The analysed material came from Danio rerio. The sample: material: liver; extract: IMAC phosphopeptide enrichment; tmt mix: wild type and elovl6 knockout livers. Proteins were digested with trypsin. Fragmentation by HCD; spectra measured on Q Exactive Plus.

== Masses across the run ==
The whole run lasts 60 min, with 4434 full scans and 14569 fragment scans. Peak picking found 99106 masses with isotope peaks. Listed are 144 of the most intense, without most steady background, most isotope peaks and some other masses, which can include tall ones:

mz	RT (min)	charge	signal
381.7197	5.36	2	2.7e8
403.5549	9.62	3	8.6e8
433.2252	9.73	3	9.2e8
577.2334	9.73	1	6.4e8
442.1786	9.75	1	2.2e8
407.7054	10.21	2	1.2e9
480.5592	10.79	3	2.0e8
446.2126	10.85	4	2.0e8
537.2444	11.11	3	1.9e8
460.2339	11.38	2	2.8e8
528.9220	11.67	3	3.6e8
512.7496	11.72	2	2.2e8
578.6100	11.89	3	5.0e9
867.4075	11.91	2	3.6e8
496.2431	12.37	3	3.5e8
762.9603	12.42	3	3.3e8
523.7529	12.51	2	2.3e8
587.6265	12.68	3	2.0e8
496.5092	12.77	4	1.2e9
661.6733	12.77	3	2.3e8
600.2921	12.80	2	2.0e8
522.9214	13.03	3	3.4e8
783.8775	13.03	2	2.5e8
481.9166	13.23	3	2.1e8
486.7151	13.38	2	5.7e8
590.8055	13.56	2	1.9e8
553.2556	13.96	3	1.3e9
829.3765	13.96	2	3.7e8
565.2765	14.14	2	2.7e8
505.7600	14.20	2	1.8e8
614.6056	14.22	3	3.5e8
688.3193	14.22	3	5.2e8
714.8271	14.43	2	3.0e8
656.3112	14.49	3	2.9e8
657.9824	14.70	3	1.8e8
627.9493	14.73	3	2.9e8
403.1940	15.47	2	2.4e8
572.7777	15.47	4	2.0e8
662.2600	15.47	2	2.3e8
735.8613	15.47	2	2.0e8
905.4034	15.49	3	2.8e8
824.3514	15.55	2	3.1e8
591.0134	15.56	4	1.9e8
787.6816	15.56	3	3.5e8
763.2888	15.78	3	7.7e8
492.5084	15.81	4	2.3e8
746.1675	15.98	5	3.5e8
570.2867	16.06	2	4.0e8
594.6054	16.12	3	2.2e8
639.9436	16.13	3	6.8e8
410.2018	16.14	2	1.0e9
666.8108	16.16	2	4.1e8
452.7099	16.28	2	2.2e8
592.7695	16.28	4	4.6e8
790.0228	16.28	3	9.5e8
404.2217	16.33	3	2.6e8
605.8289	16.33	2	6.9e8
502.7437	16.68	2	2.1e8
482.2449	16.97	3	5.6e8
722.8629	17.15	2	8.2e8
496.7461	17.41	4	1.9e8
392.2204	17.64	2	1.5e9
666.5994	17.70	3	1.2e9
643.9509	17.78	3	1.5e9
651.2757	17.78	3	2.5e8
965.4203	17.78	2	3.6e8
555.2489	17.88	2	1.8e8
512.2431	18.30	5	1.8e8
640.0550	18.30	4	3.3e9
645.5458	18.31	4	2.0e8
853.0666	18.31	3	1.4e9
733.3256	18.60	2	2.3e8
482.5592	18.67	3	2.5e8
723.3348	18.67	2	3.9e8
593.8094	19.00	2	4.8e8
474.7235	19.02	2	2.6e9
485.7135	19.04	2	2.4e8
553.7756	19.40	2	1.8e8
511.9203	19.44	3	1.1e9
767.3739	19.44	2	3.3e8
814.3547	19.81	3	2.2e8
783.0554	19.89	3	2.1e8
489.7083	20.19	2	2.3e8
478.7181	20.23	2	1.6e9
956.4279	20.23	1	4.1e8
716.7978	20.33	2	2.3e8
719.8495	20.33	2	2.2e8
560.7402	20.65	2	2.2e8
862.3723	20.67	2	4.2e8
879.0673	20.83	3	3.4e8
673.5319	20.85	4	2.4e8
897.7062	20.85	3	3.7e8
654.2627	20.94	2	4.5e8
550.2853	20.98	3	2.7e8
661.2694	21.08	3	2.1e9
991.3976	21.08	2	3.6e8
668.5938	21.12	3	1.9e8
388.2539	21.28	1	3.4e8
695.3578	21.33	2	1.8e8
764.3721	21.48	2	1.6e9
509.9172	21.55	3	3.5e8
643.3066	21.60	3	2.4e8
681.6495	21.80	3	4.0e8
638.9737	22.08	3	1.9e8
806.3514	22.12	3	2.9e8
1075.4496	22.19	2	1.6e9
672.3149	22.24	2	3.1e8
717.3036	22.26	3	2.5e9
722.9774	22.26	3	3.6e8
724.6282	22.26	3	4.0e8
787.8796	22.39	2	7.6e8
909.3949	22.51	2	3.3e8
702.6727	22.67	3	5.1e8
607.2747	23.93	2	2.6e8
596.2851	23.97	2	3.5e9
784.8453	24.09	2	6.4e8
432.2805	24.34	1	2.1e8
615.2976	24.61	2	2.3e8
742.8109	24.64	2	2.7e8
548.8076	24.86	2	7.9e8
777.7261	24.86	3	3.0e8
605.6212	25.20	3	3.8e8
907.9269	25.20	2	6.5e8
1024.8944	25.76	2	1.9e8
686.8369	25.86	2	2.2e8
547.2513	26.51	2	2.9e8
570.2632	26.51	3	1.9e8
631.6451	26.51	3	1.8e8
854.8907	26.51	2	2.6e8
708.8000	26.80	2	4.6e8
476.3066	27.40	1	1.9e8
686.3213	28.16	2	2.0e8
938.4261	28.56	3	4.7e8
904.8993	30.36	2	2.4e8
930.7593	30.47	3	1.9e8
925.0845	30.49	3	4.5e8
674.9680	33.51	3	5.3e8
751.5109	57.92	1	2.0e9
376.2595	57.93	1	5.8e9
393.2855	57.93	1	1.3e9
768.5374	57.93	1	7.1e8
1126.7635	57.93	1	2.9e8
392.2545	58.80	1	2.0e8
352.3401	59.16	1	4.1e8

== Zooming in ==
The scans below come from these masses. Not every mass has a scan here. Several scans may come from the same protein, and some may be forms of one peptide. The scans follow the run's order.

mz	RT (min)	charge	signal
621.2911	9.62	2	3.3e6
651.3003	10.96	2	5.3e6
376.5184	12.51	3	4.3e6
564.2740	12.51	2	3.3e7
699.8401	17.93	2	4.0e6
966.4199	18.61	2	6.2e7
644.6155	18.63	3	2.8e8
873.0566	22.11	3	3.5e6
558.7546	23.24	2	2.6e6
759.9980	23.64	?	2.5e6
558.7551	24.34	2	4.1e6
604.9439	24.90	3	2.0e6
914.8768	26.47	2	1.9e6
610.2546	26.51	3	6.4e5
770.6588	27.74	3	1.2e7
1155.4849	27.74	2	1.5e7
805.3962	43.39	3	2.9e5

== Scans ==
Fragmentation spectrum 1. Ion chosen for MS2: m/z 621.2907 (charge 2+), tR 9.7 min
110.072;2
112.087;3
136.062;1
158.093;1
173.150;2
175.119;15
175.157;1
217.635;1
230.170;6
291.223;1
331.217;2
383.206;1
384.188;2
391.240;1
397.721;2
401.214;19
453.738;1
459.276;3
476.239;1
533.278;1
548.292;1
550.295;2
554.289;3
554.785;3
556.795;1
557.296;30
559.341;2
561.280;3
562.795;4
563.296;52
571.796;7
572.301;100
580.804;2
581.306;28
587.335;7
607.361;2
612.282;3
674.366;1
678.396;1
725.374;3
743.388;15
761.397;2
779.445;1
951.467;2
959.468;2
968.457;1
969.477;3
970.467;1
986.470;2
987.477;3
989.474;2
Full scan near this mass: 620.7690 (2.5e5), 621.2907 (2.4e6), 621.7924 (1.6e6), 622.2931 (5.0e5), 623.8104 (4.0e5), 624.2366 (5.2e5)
Assignments: 175.12 is y1, 401.21 is y3, 331.22 is b1, 459.28 is b2, 587.34 is b3, 674.37 is b4, 158.09 is y1-NH3, 383.21 is y3-H2O, 384.19 is y3-NH3, 743.39 is b5-H3PO4, 969.48 is b7-H3PO4, 559.34 is a3, 572.30 is parent-H3PO4++, 612.28 is parent-H2O++, 112.09 is imm(R-NH3), 230.17 is cleaved tag
Matches:
1. (+229.16)-TQQSS(+79.97)PER [85%]
From: Msx2-interacting protein (spen, F1QMN6)

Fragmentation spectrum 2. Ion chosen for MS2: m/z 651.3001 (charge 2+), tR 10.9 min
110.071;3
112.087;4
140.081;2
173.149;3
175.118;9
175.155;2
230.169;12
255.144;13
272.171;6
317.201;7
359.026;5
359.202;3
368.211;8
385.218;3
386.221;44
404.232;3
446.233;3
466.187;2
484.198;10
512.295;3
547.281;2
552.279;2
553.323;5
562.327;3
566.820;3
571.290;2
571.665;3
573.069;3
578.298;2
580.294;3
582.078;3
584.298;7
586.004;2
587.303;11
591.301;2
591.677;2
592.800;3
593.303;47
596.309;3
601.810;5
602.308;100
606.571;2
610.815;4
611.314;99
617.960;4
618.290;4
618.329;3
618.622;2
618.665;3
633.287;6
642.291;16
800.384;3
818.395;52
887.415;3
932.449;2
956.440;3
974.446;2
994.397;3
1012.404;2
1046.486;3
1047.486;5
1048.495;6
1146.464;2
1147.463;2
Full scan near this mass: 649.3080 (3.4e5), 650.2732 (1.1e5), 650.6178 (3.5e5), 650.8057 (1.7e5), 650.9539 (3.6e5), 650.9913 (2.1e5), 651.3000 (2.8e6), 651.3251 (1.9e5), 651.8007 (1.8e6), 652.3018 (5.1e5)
Assignments: 175.12 is y1, 272.17 is y2, 359.20 is y3, 446.23 is y4, 547.28 is y5, 818.40 is y8, 317.20 is b1, 484.20 is b2, 255.14 is y2-NH3, 800.38 is y8-H2O, 887.42 is y9-H3PO4, 386.22 is b2-H3PO4, 466.19 is b2-H2O, 932.45 is b8-H3PO4, 1012.40 is b8-H2O, 602.31 is parent-H3PO4++, 642.29 is parent-H2O++, 112.09 is imm(R-NH3), 230.17 is cleaved tag
Matches:
1. (+229.16)-SS(+79.97)PSSTSSPR [99%]
From: E3 ubiquitin-protein ligase MYCBP2 (mycbp2, F1RD40)

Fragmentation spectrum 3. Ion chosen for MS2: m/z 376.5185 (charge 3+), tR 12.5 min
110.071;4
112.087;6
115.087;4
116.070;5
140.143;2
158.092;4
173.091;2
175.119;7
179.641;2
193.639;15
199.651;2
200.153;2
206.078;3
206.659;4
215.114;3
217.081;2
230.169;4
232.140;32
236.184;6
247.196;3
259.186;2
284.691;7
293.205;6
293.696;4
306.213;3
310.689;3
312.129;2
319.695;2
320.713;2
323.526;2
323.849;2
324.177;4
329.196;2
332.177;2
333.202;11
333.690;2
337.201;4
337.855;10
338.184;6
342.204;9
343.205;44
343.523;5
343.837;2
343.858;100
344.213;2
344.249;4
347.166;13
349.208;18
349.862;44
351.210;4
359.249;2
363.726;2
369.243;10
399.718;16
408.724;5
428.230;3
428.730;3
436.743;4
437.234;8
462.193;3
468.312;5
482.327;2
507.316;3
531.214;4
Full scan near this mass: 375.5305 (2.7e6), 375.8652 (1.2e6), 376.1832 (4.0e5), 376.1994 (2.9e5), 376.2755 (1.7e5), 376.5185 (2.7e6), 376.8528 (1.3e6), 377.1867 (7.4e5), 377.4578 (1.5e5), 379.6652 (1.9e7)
Assignments: 175.12 is y1, 232.14 is y2, 347.17 is y3, 462.19 is y4, 193.64 is b1++, 158.09 is y1-NH3, 215.11 is y2-NH3, 531.21 is y5-H3PO4, 482.33 is b2-NH3, 284.69 is b3-H3PO4++, 342.20 is b4-H3PO4++, 399.72 is b5-H3PO4++, 428.23 is b6-H3PO4++, 343.86 is parent-H3PO4+++, 112.09 is imm(R-NH3), 230.17 is cleaved tag, 428.73 is b6-H3PO4++ isotope
Matches:
1. (+229.16)-RLS(+79.97)DDGR [99%]
From: RAF proto-oncogene serine/threonine-protein kinase (raf1b, Q4V900)

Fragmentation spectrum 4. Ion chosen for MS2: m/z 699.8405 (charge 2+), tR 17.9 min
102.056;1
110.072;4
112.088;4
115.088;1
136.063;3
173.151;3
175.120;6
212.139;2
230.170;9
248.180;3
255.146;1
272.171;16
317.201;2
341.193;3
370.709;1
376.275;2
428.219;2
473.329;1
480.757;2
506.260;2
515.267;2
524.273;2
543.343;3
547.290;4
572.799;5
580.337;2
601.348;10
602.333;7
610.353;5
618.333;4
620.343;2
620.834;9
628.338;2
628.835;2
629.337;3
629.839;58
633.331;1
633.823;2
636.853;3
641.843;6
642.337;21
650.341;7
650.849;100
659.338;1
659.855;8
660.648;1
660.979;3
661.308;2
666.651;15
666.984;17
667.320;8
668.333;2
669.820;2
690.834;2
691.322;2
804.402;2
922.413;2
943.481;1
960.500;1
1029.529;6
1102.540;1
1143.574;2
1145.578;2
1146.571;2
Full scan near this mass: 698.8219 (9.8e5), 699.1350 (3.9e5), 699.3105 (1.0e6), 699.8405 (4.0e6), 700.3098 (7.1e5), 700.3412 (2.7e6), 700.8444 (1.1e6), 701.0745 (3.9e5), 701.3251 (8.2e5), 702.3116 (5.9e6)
Assignments: 175.12 is y1, 272.17 is y2, 317.20 is b1, 547.29 is b3, 618.33 is b4, 804.40 is b5, 960.50 is b6, 480.76 is b6++, 255.15 is y2-NH3, 341.19 is y3-H3PO4, 943.48 is b6-NH3, 1029.53 is b7-H3PO4, 515.27 is b7-H3PO4++, 650.85 is parent-H3PO4++, 690.83 is parent-H2O++, 691.32 is parent-NH3++, 102.06 is imm(E), 112.09 is imm(R-NH3), 230.17 is cleaved tag
Matches:
1. (+229.16)-STEAWRS(+79.97)PR [99%]
From: Msx2-interacting protein (spen, F1QMN6)

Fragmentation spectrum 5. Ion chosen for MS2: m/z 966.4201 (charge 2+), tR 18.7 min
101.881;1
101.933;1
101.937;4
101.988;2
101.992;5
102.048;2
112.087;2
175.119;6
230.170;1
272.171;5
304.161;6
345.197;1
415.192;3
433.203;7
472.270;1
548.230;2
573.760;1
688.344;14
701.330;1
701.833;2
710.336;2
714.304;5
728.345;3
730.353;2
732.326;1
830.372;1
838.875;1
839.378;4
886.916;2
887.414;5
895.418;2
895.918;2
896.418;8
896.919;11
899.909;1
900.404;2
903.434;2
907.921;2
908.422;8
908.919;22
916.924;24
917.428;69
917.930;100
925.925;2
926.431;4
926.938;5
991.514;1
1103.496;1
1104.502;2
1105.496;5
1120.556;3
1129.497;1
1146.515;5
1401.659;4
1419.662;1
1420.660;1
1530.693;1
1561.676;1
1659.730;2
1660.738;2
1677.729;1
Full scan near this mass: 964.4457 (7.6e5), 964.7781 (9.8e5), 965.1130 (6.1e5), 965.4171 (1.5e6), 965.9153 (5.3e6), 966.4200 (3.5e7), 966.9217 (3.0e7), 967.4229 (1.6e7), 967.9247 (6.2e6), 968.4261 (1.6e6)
Assignments: 175.12 is y1, 304.16 is y2, 433.20 is y3, 548.23 is y4, 472.27 is b3, 688.34 is b5, 991.51 is b7, 1120.56 is b8, 415.19 is y3-H2O, 714.30 is y6-H3PO4, 1146.52 is y9-H3PO4, 573.76 is y9-H3PO4++, 1401.66 is b11-H3PO4, 701.33 is b11-H3PO4++, 1530.69 is b12-H3PO4, 1659.73 is b13-H3PO4, 830.37 is b13-H3PO4++, 917.43 is parent-H3PO4++, 112.09 is imm(R-NH3), 230.17 is cleaved tag, 701.83 is b11-H3PO4++ isotope, 917.93 is parent-H3PO4++ isotope, 1660.74 is b13-H3PO4 isotope
Matches:
1. (+229.16)-GGQTDFREPS(+79.97)DEER [99%]
From: Eukaryotic translation initiation factor 4H (eif4h, F1QYM4)

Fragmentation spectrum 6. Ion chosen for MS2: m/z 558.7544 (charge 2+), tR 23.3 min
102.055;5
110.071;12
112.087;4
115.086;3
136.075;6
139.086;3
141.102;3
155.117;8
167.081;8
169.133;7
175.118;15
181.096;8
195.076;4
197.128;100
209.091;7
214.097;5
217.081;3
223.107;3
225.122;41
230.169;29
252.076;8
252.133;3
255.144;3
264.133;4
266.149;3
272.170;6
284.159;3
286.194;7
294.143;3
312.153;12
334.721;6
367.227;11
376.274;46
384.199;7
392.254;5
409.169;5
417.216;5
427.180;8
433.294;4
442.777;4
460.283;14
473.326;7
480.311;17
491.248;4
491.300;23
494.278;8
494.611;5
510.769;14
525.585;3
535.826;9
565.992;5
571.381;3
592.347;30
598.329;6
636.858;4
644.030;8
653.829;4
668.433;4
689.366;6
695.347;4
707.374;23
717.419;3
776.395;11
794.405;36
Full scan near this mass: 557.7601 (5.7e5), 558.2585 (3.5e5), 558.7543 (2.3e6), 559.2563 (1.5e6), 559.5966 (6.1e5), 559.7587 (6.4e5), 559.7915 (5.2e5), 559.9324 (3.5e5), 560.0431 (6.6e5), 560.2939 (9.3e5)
Assignments: 376.27 is y1, 491.30 is y2, 592.35 is y3, 707.37 is y4, 794.41 is y5, 689.37 is y4-H2O, 776.40 is y5-H2O, 225.12 is b2-H3PO4, 312.15 is b3-H3PO4, 427.18 is b4-H3PO4, 230.17 is cleaved tag
Matches:
1. (+42.01)-S(+79.97)LSDTDK(+229.16) [98%]
From: Hemoglobin subunit alpha (hbaa1, Q90487) (or a close relative)

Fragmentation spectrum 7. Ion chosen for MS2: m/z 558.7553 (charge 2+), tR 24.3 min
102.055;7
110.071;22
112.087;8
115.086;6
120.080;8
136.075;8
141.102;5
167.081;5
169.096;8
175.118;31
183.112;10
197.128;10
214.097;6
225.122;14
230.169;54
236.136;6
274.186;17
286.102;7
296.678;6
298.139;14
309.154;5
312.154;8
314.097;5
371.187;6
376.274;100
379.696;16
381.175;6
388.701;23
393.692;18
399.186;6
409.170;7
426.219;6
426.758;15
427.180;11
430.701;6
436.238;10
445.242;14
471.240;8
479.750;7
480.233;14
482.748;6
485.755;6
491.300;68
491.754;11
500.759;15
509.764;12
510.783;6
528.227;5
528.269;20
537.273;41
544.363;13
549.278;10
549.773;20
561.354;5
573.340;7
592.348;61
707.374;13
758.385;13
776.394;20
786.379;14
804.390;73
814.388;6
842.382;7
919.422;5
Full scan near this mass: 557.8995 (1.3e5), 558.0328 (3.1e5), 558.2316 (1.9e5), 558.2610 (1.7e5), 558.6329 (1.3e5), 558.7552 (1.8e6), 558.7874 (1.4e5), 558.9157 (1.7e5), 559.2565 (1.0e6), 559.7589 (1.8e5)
Same precursor as scan 6. A modification may sit on another residue here, which would move the fragments between the two sites. Shared peaks include that scan's y1, y2, y3 and y4.
Assignments: 376.27 is y1, 491.30 is y2, 592.35 is y3, 707.37 is y4, 776.39 is y5-H3PO4, 388.70 is y5-H3PO4++, 445.24 is y6-H3PO4++, 225.12 is b2-H2O, 312.15 is b3-H3PO4, 427.18 is b4-H3PO4, 528.23 is b5-H3PO4, 102.06 is a1, 509.76 is parent-H3PO4++, 230.17 is cleaved tag
Matches:
1. (+42.01)-SLS(+79.97)DTDK(+229.16) [90%]
2. (+42.01)-S(+79.97)LSDTDK(+229.16) [5%]
From: Hemoglobin subunit alpha (hbaa1, Q90487) (or a close relative)

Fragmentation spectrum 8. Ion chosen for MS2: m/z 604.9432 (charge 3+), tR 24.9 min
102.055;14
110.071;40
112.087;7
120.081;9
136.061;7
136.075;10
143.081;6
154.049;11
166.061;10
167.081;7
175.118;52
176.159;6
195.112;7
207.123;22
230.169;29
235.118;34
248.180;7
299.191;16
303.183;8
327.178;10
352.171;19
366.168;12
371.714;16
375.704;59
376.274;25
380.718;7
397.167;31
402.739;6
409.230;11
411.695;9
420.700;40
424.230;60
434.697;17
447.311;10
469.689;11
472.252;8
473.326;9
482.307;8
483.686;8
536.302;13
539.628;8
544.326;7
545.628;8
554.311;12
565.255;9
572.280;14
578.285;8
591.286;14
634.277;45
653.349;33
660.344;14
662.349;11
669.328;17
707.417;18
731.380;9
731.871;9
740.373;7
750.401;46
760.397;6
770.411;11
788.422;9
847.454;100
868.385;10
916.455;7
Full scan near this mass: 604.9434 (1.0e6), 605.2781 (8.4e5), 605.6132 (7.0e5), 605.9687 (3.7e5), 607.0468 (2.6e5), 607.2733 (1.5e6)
Assignments: 175.12 is y1, 409.23 is y3, 653.35 is y5, 327.18 is y5++, 750.40 is y6, 375.70 is y6++, 847.45 is y7, 424.23 is y7++, 397.17 is b1, 565.26 is b3, 483.69 is b6++, 634.28 is b4-H3PO4, 868.39 is b6-H3PO4, 434.70 is b6-H3PO4++, 572.28 is parent-H3PO4+++, 195.11 is internal-PP, 207.12 is internal-PH-CO, 235.12 is internal-PH, 110.07 is imm(H), 112.09 is imm(R-NH3), 120.08 is imm(F), 230.17 is cleaved tag
Matches:
1. (+229.16)-S(+79.97)PAS(+79.97)PHPPPFPHR [99%]
From: Cytoplasmic polyadenylation element-binding protein 4b (cpeb4b, A0A0G2KYC0)

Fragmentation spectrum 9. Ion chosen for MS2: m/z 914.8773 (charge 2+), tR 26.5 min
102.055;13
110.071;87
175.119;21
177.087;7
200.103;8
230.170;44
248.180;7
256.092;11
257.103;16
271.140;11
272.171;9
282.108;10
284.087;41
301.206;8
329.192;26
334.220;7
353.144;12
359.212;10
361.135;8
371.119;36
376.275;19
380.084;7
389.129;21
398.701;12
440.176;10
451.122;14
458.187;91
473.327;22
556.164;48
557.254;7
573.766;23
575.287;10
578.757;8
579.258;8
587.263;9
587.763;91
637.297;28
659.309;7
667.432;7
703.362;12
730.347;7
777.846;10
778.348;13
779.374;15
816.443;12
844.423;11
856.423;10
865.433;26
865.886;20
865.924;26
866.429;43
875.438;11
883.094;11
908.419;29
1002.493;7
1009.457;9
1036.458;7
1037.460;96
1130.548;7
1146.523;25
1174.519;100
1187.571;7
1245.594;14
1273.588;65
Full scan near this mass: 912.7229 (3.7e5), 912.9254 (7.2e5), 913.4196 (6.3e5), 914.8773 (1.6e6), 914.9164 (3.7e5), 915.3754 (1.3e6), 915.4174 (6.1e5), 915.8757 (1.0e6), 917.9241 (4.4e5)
Assignments: 177.09 is y2, 556.16 is y5, 359.21 is b1, 575.29 is b3, 779.37 is b5, 908.42 is b6, 1037.46 is b7, 1174.52 is b8, 587.76 is b8++, 1273.59 is b9, 637.30 is b9++, 361.14 is y4-H3PO4, 458.19 is y5-H3PO4, 557.25 is y6-H3PO4, 578.76 is b8-H2O++, 777.85 is b12-H3PO4++, 1146.52 is a8, 1245.59 is a9, 865.89 is parent-H3PO4++, 380.08 is internal-PS(+79.97)D, 451.12 is internal-PS(+79.97)DA, 102.06 is imm(E), 110.07 is imm(H), 230.17 is cleaved tag, 579.26 is b8-H2O++ isotope, 778.35 is b12-H3PO4++ isotope
Matches:
1. (+229.16)-ESEGFEEHVPS(+79.97)DAS [99%]
From: Protein yippee-like (ypel5, F8W4R5)

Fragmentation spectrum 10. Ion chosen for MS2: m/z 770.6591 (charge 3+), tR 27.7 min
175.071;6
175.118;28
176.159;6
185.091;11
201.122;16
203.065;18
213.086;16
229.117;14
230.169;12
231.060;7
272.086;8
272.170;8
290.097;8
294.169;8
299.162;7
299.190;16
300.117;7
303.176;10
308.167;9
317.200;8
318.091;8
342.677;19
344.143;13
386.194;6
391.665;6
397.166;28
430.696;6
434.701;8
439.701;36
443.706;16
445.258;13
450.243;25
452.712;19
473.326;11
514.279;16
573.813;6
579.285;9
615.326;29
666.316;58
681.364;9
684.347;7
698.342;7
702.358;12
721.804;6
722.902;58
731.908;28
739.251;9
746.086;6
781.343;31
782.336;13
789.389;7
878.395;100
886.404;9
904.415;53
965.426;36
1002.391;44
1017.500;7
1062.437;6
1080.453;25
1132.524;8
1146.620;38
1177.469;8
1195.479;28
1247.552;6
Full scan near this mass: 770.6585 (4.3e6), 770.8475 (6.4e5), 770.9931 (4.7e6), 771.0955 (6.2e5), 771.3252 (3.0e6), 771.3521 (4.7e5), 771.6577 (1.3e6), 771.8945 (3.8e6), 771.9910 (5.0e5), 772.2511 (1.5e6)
Assignments: 175.12 is y1, 303.18 is y2, 450.24 is y3, 579.29 is y4, 666.32 is y5, 781.34 is y6, 878.40 is y7, 439.70 is y7++, 965.43 is y8, 1080.45 is y9, 1195.48 is y10, 317.20 is b1, 445.26 is b2, 1002.39 is b7, 430.70 is y7-H2O++, 1062.44 is y9-H2O, 1177.47 is y10-H2O, 514.28 is b3-H3PO4, 615.33 is b4-H3PO4, 702.36 is b5-H3PO4, 789.39 is b6-H3PO4, 904.42 is b7-H3PO4, 1017.50 is b8-H3PO4, 1132.52 is b9-H3PO4, 1247.55 is b10-H3PO4, 175.07 is internal-SS, 185.09 is internal-SP, 201.12 is internal-DL-CO, 203.07 is internal-SD, 213.09 is internal-PD, 229.12 is internal-DL, 231.06 is internal-DD, 272.09 is internal-SSD-H2O, 290.10 is internal-SSD, 300.12 is internal-DSP, 318.09 is internal-DDS, 344.14 is internal-DLD, 230.17 is cleaved tag
Matches:
1. (+229.16)-SQS(+79.97)TSSDLDDSPDSEFQR [85%]
2. (+229.16)-S(+79.97)QSTSSDLDDSPDSEFQR [5%]
From: PPFIA-binding protein 1a (ppfibp1a, A0A0J9YJ57)

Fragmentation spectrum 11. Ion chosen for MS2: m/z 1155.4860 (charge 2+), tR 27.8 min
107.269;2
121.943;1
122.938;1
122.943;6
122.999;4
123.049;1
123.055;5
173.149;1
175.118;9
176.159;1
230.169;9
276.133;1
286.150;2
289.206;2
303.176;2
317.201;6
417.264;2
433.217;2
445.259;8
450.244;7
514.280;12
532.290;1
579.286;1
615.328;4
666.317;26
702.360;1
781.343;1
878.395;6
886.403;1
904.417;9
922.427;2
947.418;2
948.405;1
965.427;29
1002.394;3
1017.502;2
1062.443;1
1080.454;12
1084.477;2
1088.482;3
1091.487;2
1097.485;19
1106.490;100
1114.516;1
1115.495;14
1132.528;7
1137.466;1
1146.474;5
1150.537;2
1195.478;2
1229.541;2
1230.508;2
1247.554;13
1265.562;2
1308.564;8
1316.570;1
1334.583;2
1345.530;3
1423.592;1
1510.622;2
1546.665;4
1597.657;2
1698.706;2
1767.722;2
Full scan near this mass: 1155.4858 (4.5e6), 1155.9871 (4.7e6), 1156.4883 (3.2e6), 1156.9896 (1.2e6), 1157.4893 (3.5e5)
Same neutral mass as scan 10, in a different charge state and at about the same time. The peaks in common include scan 10's y3, y4, y5, y6, y7, y8, y9 and y10.
Assignments: 175.12 is y1, 303.18 is y2, 450.24 is y3, 579.29 is y4, 666.32 is y5, 781.34 is y6, 878.40 is y7, 965.43 is y8, 1080.45 is y9, 1195.48 is y10, 1308.56 is y11, 1423.59 is y12, 1510.62 is y13, 1597.66 is y14, 1698.71 is y15, 317.20 is b1, 445.26 is b2, 1002.39 is b7, 1230.51 is b9, 1345.53 is b10, 286.15 is y2-NH3, 433.22 is y3-NH3, 947.42 is y8-H2O, 948.41 is y8-NH3, 1062.44 is y9-H2O, 1767.72 is y16-H3PO4, 514.28 is b3-H3PO4, 615.33 is b4-H3PO4, 702.36 is b5-H3PO4, 904.42 is b7-H3PO4, 1017.50 is b8-H3PO4, 1132.53 is b9-H3PO4, 1247.55 is b10-H3PO4, 1334.58 is b11-H3PO4, 1546.67 is b13-H3PO4, 289.21 is a1, 417.26 is a2, 1106.49 is parent-H3PO4++, 1146.47 is parent-H2O++, 276.13 is internal-FQ, 230.17 is cleaved tag
Matches:
1. (+229.16)-SQS(+79.97)TSSDLDDSPDSEFQR [80%]
2. (+229.16)-SQST(+79.97)SSDLDDSPDSEFQR [15%]
From: PPFIA-binding protein 1a (ppfibp1a, A0A0J9YJ57)

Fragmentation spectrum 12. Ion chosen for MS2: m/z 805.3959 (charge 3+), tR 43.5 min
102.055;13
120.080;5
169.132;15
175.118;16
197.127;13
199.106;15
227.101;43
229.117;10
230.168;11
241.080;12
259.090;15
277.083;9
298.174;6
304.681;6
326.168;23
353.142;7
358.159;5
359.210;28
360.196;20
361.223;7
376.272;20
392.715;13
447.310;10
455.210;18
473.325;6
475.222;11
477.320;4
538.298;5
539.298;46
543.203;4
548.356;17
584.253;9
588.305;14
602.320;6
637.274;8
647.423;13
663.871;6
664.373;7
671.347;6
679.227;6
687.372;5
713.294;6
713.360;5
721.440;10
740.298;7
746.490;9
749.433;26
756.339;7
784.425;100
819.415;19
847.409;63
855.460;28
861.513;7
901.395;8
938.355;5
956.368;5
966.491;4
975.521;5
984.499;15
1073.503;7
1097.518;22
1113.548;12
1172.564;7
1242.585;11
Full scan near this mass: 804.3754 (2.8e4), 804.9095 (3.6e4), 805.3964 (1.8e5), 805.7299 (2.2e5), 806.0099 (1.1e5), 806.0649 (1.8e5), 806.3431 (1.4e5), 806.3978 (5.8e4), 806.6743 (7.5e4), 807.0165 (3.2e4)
Assignments: 175.12 is y1, 360.20 is y3, 475.22 is y4, 588.31 is y5, 687.37 is y6, 784.43 is y7, 392.72 is y7++, 855.46 is y8, 984.50 is y9, 1113.55 is y10, 1242.59 is y11, 359.21 is b1, 637.27 is b3, 847.41 is b5, 1073.50 is b7, 1172.56 is b8, 966.49 is y9-H2O, 539.30 is b3-H3PO4, 749.43 is b5-H3PO4, 975.52 is b7-H3PO4, 819.42 is a5, 169.13 is internal-PV-CO, 197.13 is internal-PV, 199.11 is internal-PE-CO, 227.10 is internal-PE, 229.12 is internal-EV, 241.08 is internal-EE-H2O, 259.09 is internal-EE, 326.17 is internal-PEV, 358.16 is internal-EVE, 455.21 is internal-PEVE, 584.25 is internal-PEVEE, 713.29 is internal-PEVEEE, 102.06 is imm(E), 230.17 is cleaved tag
Matches:
1. (+229.16)-EPT(+79.97)PLPEVEEEAPVIDANR [99%]
From: Caveolae-associated protein 2b (cavin2b, F1R665)

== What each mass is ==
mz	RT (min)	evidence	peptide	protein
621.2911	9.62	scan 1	(+229.16)-TQQSS(+79.97)PER	spen
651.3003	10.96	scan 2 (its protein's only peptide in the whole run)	(+229.16)-SS(+79.97)PSSTSSPR	mycbp2 (rests on one peptide)
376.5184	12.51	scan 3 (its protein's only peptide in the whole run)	(+229.16)-RLS(+79.97)DDGR	raf1b (rests on one peptide)
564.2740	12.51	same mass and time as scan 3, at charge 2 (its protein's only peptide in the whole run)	(+229.16)-RLS(+79.97)DDGR	raf1b (rests on one peptide)
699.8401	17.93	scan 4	(+229.16)-STEAWRS(+79.97)PR	spen
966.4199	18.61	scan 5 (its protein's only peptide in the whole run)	(+229.16)-GGQTDFREPS(+79.97)DEER	eif4h (rests on one peptide)
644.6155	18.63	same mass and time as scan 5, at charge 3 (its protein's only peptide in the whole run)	(+229.16)-GGQTDFREPS(+79.97)DEER	eif4h (rests on one peptide)
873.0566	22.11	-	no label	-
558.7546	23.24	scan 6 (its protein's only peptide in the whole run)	(+42.01)-S(+79.97)LSDTDK(+229.16)	hbaa1 (or a close relative) (rests on one peptide)
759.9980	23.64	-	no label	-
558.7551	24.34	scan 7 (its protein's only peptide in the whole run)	(+42.01)-SLS(+79.97)DTDK(+229.16) (site uncertain)	hbaa1 (or a close relative) (rests on one peptide)
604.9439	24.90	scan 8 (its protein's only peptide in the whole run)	(+229.16)-S(+79.97)PAS(+79.97)PHPPPFPHR	cpeb4b (rests on one peptide)
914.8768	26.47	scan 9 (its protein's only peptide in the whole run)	(+229.16)-ESEGFEEHVPS(+79.97)DAS	ypel5 (rests on one peptide)
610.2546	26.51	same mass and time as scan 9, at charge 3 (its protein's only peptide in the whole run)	(+229.16)-ESEGFEEHVPS(+79.97)DAS	ypel5 (rests on one peptide)
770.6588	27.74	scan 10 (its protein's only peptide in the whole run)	(+229.16)-SQS(+79.97)TSSDLDDSPDSEFQR (site uncertain)	ppfibp1a (rests on one peptide)
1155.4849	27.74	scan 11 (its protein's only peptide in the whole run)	(+229.16)-SQS(+79.97)TSSDLDDSPDSEFQR (site uncertain)	ppfibp1a (rests on one peptide)
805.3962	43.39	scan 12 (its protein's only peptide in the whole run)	(+229.16)-EPT(+79.97)PLPEVEEEAPVIDANR	cavin2b (rests on one peptide)

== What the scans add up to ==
- Scans 1 and 4: 2 peptides of Msx2-interacting protein (spen, F1QMN6). These scans cover residues 1993-2001 and 2458-2465 of its 3476 residues.